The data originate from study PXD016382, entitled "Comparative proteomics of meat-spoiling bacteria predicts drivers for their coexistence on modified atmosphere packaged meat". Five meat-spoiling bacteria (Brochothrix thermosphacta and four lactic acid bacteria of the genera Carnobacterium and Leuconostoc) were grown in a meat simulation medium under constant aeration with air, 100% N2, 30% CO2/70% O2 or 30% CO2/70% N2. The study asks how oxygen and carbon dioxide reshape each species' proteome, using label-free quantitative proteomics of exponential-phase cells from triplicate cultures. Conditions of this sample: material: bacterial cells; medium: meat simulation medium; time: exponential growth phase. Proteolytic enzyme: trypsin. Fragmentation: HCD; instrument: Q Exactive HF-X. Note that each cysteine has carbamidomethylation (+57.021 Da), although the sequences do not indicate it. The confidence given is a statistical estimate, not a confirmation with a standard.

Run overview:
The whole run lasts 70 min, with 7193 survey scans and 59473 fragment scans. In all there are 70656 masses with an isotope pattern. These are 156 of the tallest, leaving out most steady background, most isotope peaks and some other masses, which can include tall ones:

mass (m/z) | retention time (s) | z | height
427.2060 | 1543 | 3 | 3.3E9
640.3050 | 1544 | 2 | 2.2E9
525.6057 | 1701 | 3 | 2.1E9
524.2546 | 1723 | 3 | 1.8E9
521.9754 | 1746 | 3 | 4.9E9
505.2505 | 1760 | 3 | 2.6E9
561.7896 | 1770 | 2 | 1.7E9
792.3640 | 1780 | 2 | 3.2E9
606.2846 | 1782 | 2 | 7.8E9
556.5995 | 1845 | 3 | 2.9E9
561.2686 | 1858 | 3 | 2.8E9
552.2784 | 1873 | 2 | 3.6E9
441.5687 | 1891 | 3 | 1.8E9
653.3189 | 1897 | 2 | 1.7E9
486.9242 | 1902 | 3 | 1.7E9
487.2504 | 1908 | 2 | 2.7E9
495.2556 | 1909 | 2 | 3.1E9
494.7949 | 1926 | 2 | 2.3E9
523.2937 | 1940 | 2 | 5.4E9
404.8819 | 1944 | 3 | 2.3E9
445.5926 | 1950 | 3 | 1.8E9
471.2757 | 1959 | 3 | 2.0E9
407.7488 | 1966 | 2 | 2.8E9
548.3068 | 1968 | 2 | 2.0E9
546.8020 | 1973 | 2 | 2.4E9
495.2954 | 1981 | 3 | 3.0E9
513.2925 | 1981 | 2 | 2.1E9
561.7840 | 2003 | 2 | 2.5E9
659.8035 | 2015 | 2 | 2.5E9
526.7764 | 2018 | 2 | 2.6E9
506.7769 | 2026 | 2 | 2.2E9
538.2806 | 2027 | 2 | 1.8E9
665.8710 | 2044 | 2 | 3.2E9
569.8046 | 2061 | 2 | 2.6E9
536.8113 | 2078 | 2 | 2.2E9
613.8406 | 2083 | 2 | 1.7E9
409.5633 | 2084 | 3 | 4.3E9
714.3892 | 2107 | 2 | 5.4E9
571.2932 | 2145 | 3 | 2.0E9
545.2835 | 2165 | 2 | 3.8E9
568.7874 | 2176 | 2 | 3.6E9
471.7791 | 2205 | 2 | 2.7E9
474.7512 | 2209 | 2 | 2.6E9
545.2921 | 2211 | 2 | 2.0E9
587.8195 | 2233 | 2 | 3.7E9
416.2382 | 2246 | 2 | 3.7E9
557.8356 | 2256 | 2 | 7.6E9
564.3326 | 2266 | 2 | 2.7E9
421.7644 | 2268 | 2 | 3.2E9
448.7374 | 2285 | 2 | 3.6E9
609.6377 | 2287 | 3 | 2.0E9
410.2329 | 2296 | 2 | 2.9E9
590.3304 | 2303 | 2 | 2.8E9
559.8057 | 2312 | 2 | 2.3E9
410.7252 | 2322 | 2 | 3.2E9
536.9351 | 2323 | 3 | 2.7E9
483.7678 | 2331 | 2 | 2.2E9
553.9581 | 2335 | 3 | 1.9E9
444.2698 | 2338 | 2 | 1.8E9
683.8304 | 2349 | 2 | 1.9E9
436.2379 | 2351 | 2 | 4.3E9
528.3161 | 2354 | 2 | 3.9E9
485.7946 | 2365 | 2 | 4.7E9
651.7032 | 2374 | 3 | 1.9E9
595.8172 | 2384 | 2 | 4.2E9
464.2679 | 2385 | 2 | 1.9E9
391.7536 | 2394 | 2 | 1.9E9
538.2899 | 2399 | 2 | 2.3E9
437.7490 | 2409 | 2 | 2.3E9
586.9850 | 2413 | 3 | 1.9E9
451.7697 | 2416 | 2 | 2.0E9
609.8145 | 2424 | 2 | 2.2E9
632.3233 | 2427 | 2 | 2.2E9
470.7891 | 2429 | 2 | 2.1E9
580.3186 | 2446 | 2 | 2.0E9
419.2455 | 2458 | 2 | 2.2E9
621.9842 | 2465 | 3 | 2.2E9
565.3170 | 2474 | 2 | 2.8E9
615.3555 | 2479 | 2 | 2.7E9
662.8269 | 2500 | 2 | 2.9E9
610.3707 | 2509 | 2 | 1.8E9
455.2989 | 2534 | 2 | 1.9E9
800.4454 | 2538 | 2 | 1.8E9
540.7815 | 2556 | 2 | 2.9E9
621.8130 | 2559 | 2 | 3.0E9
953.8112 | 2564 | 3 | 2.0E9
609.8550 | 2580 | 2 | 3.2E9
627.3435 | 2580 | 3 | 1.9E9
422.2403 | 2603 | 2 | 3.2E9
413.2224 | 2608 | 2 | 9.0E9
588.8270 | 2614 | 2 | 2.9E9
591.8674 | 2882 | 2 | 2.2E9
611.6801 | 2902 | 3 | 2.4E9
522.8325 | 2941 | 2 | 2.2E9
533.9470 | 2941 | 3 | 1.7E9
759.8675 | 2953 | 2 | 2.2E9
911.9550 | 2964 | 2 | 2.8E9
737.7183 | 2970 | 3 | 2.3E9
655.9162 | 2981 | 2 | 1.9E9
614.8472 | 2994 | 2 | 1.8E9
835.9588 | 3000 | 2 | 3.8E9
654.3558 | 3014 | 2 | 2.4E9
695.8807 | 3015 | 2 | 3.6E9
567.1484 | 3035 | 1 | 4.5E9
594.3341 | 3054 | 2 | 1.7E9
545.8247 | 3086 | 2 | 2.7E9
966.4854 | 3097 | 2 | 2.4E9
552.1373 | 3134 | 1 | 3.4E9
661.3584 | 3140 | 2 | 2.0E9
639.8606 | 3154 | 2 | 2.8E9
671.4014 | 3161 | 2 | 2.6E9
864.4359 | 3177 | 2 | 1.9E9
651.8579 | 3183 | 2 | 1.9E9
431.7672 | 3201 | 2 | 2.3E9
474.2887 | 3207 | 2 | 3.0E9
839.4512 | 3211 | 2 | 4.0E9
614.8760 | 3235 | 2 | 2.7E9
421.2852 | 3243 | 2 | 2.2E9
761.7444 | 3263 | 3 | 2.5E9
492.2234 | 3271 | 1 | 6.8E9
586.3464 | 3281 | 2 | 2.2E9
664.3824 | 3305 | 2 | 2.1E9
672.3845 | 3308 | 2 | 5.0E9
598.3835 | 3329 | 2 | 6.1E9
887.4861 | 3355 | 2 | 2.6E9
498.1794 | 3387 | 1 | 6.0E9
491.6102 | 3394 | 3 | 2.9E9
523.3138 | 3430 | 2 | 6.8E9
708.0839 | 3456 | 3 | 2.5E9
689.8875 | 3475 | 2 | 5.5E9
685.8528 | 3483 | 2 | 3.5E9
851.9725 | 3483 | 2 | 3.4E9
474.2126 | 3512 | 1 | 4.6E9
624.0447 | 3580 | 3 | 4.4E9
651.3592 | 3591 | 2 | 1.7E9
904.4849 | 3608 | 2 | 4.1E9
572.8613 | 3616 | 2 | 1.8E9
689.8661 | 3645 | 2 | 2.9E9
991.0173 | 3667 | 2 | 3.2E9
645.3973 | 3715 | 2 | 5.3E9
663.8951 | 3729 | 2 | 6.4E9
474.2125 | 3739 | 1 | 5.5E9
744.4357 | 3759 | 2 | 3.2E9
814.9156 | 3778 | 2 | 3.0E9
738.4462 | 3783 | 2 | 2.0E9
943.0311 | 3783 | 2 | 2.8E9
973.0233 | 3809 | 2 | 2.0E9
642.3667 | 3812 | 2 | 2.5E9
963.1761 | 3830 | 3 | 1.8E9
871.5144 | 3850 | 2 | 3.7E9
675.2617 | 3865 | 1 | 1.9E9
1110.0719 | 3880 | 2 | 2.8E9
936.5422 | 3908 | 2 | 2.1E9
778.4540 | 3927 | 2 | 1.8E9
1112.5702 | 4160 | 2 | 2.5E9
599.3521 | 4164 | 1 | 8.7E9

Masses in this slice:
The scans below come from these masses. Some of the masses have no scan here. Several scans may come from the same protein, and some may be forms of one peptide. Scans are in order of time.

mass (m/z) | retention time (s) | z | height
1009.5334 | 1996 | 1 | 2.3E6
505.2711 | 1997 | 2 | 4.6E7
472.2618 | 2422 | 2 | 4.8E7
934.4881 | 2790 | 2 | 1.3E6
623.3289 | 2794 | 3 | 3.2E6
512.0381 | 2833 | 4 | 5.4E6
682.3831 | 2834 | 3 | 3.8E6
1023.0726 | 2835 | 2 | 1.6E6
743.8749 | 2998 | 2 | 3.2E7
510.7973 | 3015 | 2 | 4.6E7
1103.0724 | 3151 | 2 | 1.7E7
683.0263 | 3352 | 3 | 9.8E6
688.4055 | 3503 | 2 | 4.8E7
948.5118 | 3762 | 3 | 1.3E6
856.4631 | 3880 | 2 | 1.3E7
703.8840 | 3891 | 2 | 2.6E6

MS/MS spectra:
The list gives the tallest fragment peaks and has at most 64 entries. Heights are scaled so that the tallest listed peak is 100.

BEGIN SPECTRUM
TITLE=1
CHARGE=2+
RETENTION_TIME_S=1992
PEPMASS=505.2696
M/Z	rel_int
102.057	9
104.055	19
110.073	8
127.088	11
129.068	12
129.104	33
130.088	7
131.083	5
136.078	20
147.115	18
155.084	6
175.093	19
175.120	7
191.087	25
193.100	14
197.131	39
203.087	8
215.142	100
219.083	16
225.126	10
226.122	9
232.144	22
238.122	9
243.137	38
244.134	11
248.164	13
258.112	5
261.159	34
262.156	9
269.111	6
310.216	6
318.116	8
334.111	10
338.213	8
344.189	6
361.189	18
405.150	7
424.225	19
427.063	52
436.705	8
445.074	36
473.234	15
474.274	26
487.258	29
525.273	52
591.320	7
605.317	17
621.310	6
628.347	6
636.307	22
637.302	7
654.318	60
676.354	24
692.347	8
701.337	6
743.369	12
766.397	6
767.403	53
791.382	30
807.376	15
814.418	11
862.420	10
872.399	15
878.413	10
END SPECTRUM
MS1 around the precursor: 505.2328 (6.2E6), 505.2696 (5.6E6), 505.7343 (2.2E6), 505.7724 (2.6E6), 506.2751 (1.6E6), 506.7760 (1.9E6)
Proposed sequence: EIIETYNK
Confidence: 99%
Protein: Capsular biosynthesis protein (CKN69_01935, A0A7Z8G6P2)
Assignments:
  215.142 a2+
  654.318 y5+
  767.403 y6+
  525.273 y4+
  243.137 b2+
  261.159 y2+
  129.104 y1-H2O+
  636.307 y5-H2O+
  136.078 imm. Y
  424.225 y3+
  147.115 y1+
  244.134 y2-NH3+
  225.126 b2-H2O+
  102.057 a1+
  338.213 b3-H2O+
  130.088 y1-NH3+
  344.189 internal IET
Probably mixed in: M[+15.9949]ADAMIEGR [z=2] - y1+ 175.120, b2+ 219.083, y2+ 232.144, b3+ 334.111, y3+ 361.189, b4+ 405.150, y4+ 474.274, y5+ 605.317, y6+ 676.354, y7+ 791.382, y8+ 862.420

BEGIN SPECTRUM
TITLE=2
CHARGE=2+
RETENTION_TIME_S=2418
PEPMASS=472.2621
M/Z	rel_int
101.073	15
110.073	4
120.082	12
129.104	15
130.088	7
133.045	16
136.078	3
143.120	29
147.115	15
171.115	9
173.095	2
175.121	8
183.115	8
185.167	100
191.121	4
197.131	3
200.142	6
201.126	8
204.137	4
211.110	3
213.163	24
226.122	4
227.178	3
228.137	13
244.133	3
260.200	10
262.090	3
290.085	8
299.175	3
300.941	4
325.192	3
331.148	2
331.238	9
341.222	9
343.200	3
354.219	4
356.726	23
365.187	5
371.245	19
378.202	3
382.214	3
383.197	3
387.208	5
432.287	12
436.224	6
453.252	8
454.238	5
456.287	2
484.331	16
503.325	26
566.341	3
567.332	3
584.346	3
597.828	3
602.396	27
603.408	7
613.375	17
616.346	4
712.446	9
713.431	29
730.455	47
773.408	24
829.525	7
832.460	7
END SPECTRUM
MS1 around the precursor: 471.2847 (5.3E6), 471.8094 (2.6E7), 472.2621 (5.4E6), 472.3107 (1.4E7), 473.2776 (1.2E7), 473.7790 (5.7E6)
Proposed sequence: GLCELPVR
Confidence: 99%
Protein: Capsular biosynthesis protein (CKN69_01935, A0A7Z8G6P2)
Assignments:
  143.120 a2+
  773.408 y6+
  371.245 y3+
  613.375 y5+
  484.331 y4+
  133.045 imm. C(cam)
  171.115 b2+
  175.121 y1+
  387.208 y6++
  354.219 y3-NH3+
  378.202 y6-H2O++
  331.148 b3+

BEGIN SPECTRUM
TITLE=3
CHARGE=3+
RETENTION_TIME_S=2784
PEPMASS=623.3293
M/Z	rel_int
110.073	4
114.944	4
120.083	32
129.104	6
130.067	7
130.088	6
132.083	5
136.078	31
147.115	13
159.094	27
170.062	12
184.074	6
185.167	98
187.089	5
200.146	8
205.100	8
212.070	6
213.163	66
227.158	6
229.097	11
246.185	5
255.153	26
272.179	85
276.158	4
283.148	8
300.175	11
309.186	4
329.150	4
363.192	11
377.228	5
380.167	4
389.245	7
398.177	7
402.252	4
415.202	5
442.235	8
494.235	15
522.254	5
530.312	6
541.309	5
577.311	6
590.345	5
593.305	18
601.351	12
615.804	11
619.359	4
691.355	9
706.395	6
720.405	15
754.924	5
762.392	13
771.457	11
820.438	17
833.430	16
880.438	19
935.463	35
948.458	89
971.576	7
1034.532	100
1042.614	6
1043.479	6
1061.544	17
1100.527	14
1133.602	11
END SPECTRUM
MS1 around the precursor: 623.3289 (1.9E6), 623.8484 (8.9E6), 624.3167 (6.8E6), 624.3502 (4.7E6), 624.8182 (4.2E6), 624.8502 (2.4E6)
Proposed sequence: NNMTDIHASIGLAQINR
Confidence: 90%
Protein: Capsular biosynthesis protein (CKN69_01935, A0A7Z8G6P2)
Assignments:
  820.438 y15++
  601.351 y5+
  771.457 y7+
  229.097 b2+
  971.576 y9+
  212.070 b2-NH3+
  1042.614 y10+
  530.312 y4+
  590.345 y11++
  754.924 y14++
  402.252 y3+
  110.073 imm. H
Probably mixed in: IVVDNIVMSEK [z=2] - y1+ 147.115, b2+ 213.163, y2+ 276.158, y3+ 363.192, y4+ 494.235, b5+ 541.309, y5+ 593.305, y6+ 706.395, y8+ 935.463, y9+ 1034.532, y10+ 1133.602

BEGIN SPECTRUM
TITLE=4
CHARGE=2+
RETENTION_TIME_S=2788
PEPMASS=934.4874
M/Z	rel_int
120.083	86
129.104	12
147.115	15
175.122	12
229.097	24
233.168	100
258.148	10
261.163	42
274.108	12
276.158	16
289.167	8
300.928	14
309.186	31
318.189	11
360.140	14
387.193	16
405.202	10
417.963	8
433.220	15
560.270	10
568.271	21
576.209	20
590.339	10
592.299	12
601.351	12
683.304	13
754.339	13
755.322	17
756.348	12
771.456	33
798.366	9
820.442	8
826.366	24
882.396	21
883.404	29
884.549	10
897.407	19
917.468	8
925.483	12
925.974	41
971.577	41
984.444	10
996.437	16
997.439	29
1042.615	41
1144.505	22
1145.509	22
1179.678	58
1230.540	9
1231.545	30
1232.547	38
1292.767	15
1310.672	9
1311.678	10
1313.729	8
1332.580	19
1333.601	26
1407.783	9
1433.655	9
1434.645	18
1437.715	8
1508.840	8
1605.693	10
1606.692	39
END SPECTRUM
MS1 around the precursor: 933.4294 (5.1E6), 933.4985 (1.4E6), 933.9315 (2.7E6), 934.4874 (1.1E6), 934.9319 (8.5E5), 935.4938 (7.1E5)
The same neutral mass as scan 3, at another charge and at about the same time. The peaks in common include that scan's b2+, y5+, y7+, y9+, y10+, y11++ and y15++.
Proposed sequence: NNMTDIHASIGLAQINR
Confidence: 99%
Protein: Capsular biosynthesis protein (CKN69_01935, A0A7Z8G6P2)
Assignments:
  1179.678 y11+
  1042.615 y10+
  971.577 y9+
  925.974 parent-NH3++
  771.456 y7+
  229.097 b2+
  826.366 b7+
  576.209 b5+
  897.407 b8+
  1292.767 y12+
  360.140 b3+
  175.122 y1+
  601.351 y5+
  925.483 parent-H2O++
  590.339 y11++
  884.549 y8+
  984.444 b9+
  258.148 internal SIG
  798.366 a7+
  1407.783 y13+
  820.442 y15++
  1508.840 y14+
  289.167 y2+

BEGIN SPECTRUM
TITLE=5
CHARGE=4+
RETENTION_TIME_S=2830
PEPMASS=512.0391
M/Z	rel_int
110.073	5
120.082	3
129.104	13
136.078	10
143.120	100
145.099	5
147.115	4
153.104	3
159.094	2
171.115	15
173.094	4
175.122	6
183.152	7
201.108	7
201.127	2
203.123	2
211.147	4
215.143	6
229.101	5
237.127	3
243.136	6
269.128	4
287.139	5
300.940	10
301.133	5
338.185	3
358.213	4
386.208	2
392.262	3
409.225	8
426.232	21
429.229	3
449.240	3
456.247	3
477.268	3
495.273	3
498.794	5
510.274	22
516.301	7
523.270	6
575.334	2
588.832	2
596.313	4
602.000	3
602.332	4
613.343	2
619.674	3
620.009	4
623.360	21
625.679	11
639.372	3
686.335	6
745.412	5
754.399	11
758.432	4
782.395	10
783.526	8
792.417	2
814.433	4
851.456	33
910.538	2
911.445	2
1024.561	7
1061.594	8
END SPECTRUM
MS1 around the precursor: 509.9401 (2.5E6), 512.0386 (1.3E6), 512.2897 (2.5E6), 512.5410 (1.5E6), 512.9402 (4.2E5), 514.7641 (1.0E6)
Proposed sequence: GIATNVHYKPLPMLTAYR
Confidence: 99%
Protein: Capsular biosynthesis protein (CKN69_01935, A0A7Z8G6P2)
Assignments:
  143.120 a2+
  851.456 y7+
  510.274 y4+
  623.360 y5+
  426.232 y7++
  171.115 b2+
  754.399 y6+
  625.679 y16+++
  136.078 imm. Y
  1061.594 y9+
  409.225 y3+
  183.152 internal PL-CO
  215.143 internal LT
  175.122 y1+
  301.133 internal HY
  110.073 imm. H
  287.139 internal ATN
  145.099 internal AT-CO
  745.412 y12++
  173.094 internal AT
  602.332 y15+++ iso1
  211.147 internal PL
  269.128 internal ATN-H2O
  429.229 internal HYK
  602.000 y15+++
  338.185 y2+
  153.104 b2-H2O+
  588.832 b11-H2O++
  386.208 internal ATNV

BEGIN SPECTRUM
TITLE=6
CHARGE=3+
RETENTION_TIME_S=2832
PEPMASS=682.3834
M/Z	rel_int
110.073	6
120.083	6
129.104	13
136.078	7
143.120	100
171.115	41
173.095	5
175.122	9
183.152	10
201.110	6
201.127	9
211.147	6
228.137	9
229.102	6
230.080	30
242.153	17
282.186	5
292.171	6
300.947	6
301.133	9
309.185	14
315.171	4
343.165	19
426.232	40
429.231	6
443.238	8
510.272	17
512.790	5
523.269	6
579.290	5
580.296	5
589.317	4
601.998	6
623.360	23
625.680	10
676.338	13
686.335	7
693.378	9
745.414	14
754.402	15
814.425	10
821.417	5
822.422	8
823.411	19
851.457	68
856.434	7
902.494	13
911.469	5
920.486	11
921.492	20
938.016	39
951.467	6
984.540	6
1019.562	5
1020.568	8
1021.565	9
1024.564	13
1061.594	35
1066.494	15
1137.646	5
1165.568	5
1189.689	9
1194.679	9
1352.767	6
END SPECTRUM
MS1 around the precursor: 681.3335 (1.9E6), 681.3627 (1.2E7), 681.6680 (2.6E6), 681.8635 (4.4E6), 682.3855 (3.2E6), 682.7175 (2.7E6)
Same neutral mass as scan 5, at another charge and at about the same time. The peaks in common include that scan's y5+, y6+, y7+, y7++, y9+, y12++, y15+++ and y16+++.
Proposed sequence: GIATNVHYKPLPMLTAYR
Confidence: 99%
Protein: Capsular biosynthesis protein (CKN69_01935, A0A7Z8G6P2)
Assignments:
  143.120 a2+
  851.457 y7+
  171.115 b2+
  426.232 y7++
  938.016 y16++
  1061.594 y9+
  623.360 y5+
  510.272 y4+
  242.153 b3+
  754.402 y6+
  745.414 y12++
  902.494 y15++
  183.152 internal PL-CO
  625.680 y16+++
  693.378 b7+
  1189.689 y10+
  175.122 y1+
  301.133 internal HY
  1194.679 b11+
  443.238 internal PMLT
  136.078 imm. Y
  229.102 internal PM
  201.110 internal PM-CO
  1352.767 y11+
  601.998 y15+++
  984.540 b9+
  429.231 internal HYK
  211.147 internal PL
  110.073 imm. H
  292.171 internal YK
  173.095 internal AT
  315.171 internal TNV
Probably mixed in: LSVDQFSDGEIR [z=2] - b2+ 201.127, y6+ 676.338, y7+ 823.411, y8+ 951.467, y9+ 1066.494, y10+ 1165.568

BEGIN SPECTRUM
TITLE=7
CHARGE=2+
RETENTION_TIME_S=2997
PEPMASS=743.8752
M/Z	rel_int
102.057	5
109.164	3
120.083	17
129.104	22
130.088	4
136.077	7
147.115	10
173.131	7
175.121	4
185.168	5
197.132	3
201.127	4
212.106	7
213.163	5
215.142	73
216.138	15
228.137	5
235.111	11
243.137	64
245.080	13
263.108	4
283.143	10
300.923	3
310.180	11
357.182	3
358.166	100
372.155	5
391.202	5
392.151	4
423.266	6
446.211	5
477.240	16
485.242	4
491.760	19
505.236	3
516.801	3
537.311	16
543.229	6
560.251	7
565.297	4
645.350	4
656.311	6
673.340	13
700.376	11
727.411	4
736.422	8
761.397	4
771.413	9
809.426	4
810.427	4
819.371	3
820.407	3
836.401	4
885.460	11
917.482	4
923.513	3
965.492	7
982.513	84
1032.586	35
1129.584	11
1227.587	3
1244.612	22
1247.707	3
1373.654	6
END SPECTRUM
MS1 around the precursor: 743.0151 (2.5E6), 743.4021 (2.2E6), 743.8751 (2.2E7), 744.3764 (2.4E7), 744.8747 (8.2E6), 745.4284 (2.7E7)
Proposed sequence: IEDFPNAYNLYK
Confidence: 99%
Protein: Capsular biosynthesis protein (CKN69_01935, A0A7Z8G6P2)
Assignments:
  358.166 b3+
  982.513 y8+
  215.142 a2+
  243.137 b2+
  1244.612 y10+
  129.104 y1-H2O+
  491.760 y8++
  120.083 imm. F
  477.240 a4+
  537.311 y4+
  673.340 internal PNAYNL
  245.080 internal ED
  310.180 y2+
  885.460 y7+
  235.111 internal AY
  700.376 y5+
  1129.584 y9+
  283.143 internal PNA
  147.115 y1+
  771.413 y6+
  212.106 internal PN
  136.077 imm. Y
  560.251 internal PNAYN
  965.492 y8-NH3+
  1373.654 y11+
  423.266 y3+
  228.137 internal NL
  391.202 internal YNL
  102.057 imm. E
  446.211 internal PNAY
  130.088 y1-NH3+
  565.297 y9++
  263.108 internal DF
  392.151 internal EDF
  505.236 b4+
  1227.587 y10-NH3+

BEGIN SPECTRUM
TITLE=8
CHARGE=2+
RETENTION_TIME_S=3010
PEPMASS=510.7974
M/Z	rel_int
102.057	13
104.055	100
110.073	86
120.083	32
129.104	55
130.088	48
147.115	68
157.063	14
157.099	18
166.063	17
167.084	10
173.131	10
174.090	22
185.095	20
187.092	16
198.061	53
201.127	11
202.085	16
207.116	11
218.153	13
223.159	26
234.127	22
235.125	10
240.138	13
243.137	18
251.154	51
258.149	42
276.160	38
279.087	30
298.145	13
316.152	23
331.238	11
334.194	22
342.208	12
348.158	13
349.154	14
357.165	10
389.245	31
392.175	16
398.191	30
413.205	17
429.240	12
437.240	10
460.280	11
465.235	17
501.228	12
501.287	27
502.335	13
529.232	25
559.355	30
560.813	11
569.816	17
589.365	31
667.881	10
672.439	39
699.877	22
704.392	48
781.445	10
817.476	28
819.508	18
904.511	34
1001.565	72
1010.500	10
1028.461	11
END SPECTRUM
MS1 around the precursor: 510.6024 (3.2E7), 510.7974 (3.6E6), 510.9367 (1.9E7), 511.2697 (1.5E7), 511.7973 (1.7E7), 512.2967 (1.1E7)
Proposed sequence: NSFIVELAK
Confidence: 99%
Protein: Capsular biosynthesis protein (CKN69_01935, A0A7Z8G6P2)
Assignments:
  147.115 y1+
  129.104 y1-H2O+
  130.088 y1-NH3+
  672.439 y6+
  120.083 imm. F
  559.355 y5+
  174.090 a2+
  819.508 y7+
  202.085 b2+
  349.154 b3+
  102.057 imm. E
  218.153 y2+
  342.208 internal IVE
  460.280 y4+
  331.238 y3+
  201.127 y2-NH3+
Probably mixed in: M[+15.9949]MLHPSIDSLLEK [z=3] - y2+ 276.160, b2+ 279.087, y3+ 389.245, b3+ 392.175, b4+ 529.232, y5+ 589.365, y6+ 704.392, y7+ 817.476, y8+ 904.511, y9+ 1001.565

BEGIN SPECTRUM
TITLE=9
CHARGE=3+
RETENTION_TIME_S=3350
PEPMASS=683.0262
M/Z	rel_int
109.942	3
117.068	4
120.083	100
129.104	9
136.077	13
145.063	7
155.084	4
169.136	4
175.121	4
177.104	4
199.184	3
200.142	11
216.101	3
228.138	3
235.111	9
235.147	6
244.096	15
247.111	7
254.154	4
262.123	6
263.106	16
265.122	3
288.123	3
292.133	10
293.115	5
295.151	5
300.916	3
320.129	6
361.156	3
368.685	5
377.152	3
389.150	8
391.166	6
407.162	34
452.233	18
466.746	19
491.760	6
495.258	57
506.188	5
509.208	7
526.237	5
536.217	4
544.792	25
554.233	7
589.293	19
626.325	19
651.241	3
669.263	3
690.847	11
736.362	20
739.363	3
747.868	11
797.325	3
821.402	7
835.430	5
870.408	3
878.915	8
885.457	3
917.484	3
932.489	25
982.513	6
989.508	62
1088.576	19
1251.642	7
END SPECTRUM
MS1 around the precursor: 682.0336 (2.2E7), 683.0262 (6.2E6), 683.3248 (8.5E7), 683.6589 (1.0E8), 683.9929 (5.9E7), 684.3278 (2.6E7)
Proposed sequence: NLGFKIEDFPNAYNLYK via the M+1 peak
Confidence: 50%
Alternatives: something unlisted (prob. 50%)
Protein: Capsular biosynthesis protein (CKN69_01935, A0A7Z8G6P2), if the peptide is right
Assignments:
  120.083 imm. F
  136.077 imm. Y
  200.142 a2+
  129.104 y1-H2O+
  982.513 y8+
  491.760 y8++
  228.138 b2+
  885.457 y7+
  917.484 b8+

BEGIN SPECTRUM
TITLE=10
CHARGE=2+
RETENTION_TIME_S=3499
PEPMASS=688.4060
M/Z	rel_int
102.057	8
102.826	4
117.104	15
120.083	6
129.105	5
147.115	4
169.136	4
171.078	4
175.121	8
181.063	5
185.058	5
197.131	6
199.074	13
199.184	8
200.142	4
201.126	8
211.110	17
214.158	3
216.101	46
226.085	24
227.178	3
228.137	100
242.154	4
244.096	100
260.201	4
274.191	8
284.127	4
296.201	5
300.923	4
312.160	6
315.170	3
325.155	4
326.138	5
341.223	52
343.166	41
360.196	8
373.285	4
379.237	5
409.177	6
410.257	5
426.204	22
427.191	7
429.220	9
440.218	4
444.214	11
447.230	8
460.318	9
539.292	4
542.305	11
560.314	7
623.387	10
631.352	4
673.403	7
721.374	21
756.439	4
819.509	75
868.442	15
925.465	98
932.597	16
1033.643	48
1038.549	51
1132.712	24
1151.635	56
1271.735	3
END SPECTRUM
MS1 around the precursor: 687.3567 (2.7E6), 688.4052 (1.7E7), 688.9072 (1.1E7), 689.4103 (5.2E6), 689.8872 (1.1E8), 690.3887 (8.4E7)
Proposed sequence: NEVTLPVYSILK
Confidence: 99%
Protein: Capsular biosynthesis protein (CKN69_01935, A0A7Z8G6P2)
Assignments:
  244.096 b2+
  819.509 y7+
  1033.643 y9+
  216.101 a2+
  343.166 b3+
  1132.712 y10+
  226.085 b2-H2O+
  426.204 b4-H2O+
  932.597 y8+
  444.214 b4+
  623.387 y5+
  460.318 y4+
  201.126 internal VT
  199.184 internal IL-CO
  447.230 internal PVYS
  360.196 internal PVY
  102.057 imm. E
  560.314 internal PVYSI
  673.403 internal PVYSIL
  427.191 b4-NH3+
  197.131 internal PV
  326.138 b3-NH3+
  129.105 y1-H2O+
  410.257 y7++
  539.292 b5-H2O+
  169.136 internal PV-CO
  325.155 b3-H2O+
  147.115 y1+
  373.285 y3+
  260.201 y2+
  227.178 internal IL
  315.170 a3+

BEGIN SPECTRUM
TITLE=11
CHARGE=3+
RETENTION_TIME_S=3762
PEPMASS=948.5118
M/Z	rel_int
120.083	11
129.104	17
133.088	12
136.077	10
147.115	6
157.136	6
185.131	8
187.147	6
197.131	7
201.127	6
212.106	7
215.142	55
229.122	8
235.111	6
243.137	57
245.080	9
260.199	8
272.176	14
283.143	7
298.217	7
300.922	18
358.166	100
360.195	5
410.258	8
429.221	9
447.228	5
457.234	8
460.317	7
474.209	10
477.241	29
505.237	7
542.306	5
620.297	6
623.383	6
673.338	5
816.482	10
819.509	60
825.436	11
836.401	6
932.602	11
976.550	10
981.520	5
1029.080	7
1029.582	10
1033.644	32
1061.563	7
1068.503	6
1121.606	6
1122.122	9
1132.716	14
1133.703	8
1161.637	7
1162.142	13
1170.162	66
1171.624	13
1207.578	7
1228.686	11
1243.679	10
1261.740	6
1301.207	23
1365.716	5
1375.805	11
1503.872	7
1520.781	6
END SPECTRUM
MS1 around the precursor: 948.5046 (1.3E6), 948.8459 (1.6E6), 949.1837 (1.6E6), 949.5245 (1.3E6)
Compared with scan 7, the neutral mass is about 1356.78 Da heavier. Recurring here: scan 7's b2+, b3+, b4+ and y1+. Shifted by that mass, divided by the ion's charge: scan 7's y8++ to 1170.162 (y20++ here), y9++ to 1243.679 (y21++ here).
Proposed sequence: IEDFPNAYNLYKNEVTLPVYSILK
Confidence: 99%
Protein: Capsular biosynthesis protein (CKN69_01935, A0A7Z8G6P2)
Assignments:
  358.166 b3+
  1170.162 y20++
  819.509 y7+
  243.137 b2+
  215.142 a2+
  1033.644 y9+
  477.241 a4+
  1301.207 y22++
  129.104 y1-H2O+
  1132.716 y10+
  1162.142 y20-NH3++ iso1
  120.083 imm. F
  932.602 y8+
  1375.805 y12+
  1243.679 y21++
  136.077 imm. Y
  1029.582 y17++ iso1
  245.080 internal ED
  410.258 y7++
  229.122 internal EV
  260.199 y2+
  1503.872 y13+
  460.317 y4+
  1161.637 y20-NH3++
  505.237 b4+
  197.131 internal PV
  283.143 internal PNA
  1029.080 y17++
  212.106 internal PN
  235.111 internal AY
  1121.606 y19++
  201.127 internal VT
  1261.740 y11+
  623.383 y5+
  187.147 y3++
  147.115 y1+
  673.338 internal PNAYNL
  447.228 internal PVYS
  360.195 internal PVY
  1365.716 y23++

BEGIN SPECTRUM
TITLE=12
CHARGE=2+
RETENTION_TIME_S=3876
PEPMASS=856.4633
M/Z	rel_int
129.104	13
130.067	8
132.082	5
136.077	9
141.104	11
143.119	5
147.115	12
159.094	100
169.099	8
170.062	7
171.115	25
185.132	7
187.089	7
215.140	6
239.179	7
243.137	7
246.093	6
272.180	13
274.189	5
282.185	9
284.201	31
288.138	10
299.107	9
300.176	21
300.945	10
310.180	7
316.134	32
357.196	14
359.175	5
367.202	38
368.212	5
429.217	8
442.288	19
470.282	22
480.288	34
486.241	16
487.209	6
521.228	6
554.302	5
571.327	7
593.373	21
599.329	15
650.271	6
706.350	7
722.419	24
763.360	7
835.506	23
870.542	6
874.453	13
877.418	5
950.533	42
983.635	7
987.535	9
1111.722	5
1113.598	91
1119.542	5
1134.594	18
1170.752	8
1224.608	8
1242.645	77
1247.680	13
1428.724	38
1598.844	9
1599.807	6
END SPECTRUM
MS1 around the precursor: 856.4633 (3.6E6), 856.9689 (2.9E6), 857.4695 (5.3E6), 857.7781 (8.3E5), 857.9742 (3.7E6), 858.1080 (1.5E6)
Proposed sequence: IGLWEYDIEILGYK
Confidence: 99%
Protein: Capsular biosynthesis protein (CKN69_01935, A0A7Z8G6P2)
Assignments:
  159.094 imm. W
  1113.598 y9+
  1242.645 y10+
  950.533 y8+
  1428.724 y11+
  367.202 y3+
  480.288 y4+
  316.134 internal WE
  284.201 b3+
  171.115 b2+
  722.419 y6+
  835.506 y7+
  470.282 b4+
  300.176 internal LW
  593.373 y5+
  442.288 a4+
  486.241 internal GLWE
  599.329 b5+
  357.196 internal GLW
  272.180 internal LW-CO
  129.104 y1-H2O+
  147.115 y1+
  288.138 internal WE-CO
  1598.844 y13+
  136.077 imm. Y
  429.217 internal LWE
  706.350 y11-NH3++
  243.137 internal IE
  310.180 y2+
  571.327 a5+
  521.228 internal EYDI
  215.140 internal IE-CO
  1119.542 b9+
  877.418 b7+
  143.119 a2+

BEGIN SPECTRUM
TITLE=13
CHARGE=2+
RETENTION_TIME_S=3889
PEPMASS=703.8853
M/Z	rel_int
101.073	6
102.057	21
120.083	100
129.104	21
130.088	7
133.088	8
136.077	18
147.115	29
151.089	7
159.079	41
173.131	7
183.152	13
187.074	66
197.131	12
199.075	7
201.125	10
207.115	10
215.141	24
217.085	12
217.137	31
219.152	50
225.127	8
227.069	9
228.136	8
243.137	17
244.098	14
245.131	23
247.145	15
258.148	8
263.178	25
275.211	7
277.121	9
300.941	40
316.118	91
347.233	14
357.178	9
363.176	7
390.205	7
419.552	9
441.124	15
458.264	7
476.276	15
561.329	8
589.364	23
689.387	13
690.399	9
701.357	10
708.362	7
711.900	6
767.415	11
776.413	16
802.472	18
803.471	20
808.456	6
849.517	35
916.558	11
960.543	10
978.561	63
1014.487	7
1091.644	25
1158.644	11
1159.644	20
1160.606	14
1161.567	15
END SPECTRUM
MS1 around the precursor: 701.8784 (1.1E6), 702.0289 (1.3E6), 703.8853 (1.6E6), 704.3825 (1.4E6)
Proposed sequence: DAEIEFIIESIK
Confidence: 99%
Protein: Capsular biosynthesis protein (CKN69_01935, A0A7Z8G6P2)
Assignments:
  120.083 imm. F
  316.118 b3+
  187.074 b2+
  978.561 y8+
  159.079 a2+
  849.517 y7+
  147.115 y1+
  1091.644 y9+
  215.141 internal EI-CO
  589.364 y5+
  102.057 imm. E
  129.104 y1-H2O+
  243.137 internal EI
  476.276 y4+
  347.233 y3+
  217.085 internal ES
  960.543 y8-H2O+
  201.125 internal SI
  277.121 internal EF
  225.127 internal EI-H2O
  390.205 internal IEF
  458.264 y4-H2O+
  173.131 internal SI-CO
  130.088 y1-NH3+
  199.075 internal ES-H2O

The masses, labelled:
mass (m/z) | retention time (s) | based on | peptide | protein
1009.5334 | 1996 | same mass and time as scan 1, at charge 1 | EIIETYNK | Capsular biosynthesis protein (A0A7Z8G6P2)
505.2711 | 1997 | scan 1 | EIIETYNK | Capsular biosynthesis protein (A0A7Z8G6P2)
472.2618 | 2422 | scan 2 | GLCELPVR | Capsular biosynthesis protein (A0A7Z8G6P2)
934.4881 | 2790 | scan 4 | NNMTDIHASIGLAQINR | Capsular biosynthesis protein (A0A7Z8G6P2)
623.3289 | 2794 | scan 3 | NNMTDIHASIGLAQINR | Capsular biosynthesis protein (A0A7Z8G6P2)
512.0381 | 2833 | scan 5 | GIATNVHYKPLPMLTAYR | Capsular biosynthesis protein (A0A7Z8G6P2)
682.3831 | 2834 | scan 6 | GIATNVHYKPLPMLTAYR | Capsular biosynthesis protein (A0A7Z8G6P2)
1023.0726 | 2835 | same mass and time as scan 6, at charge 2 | GIATNVHYKPLPMLTAYR | Capsular biosynthesis protein (A0A7Z8G6P2)
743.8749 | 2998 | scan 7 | IEDFPNAYNLYK | Capsular biosynthesis protein (A0A7Z8G6P2)
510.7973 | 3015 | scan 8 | NSFIVELAK | Capsular biosynthesis protein (A0A7Z8G6P2)
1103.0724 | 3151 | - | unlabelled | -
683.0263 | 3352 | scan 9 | NLGFKIEDFPNAYNLYK via the M+1 peak (only a guess) | Capsular biosynthesis protein (A0A7Z8G6P2), if the peptide is right
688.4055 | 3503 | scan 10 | NEVTLPVYSILK | Capsular biosynthesis protein (A0A7Z8G6P2)
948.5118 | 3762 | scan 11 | IEDFPNAYNLYKNEVTLPVYSILK | Capsular biosynthesis protein (A0A7Z8G6P2)
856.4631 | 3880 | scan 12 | IGLWEYDIEILGYK | Capsular biosynthesis protein (A0A7Z8G6P2)
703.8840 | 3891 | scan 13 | DAEIEFIIESIK | Capsular biosynthesis protein (A0A7Z8G6P2)

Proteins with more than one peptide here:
- Scans 1, 2, 3, 4, 5, 6, 7, 8, 10, 11, 12 and 13: 10 peptides of Capsular biosynthesis protein (CKN69_01935, A0A7Z8G6P2). These scans cover residues 241-271, 281-296, 325-333, 335-352 and 358-393 of its 397 residues. Scan 9 may belong here too.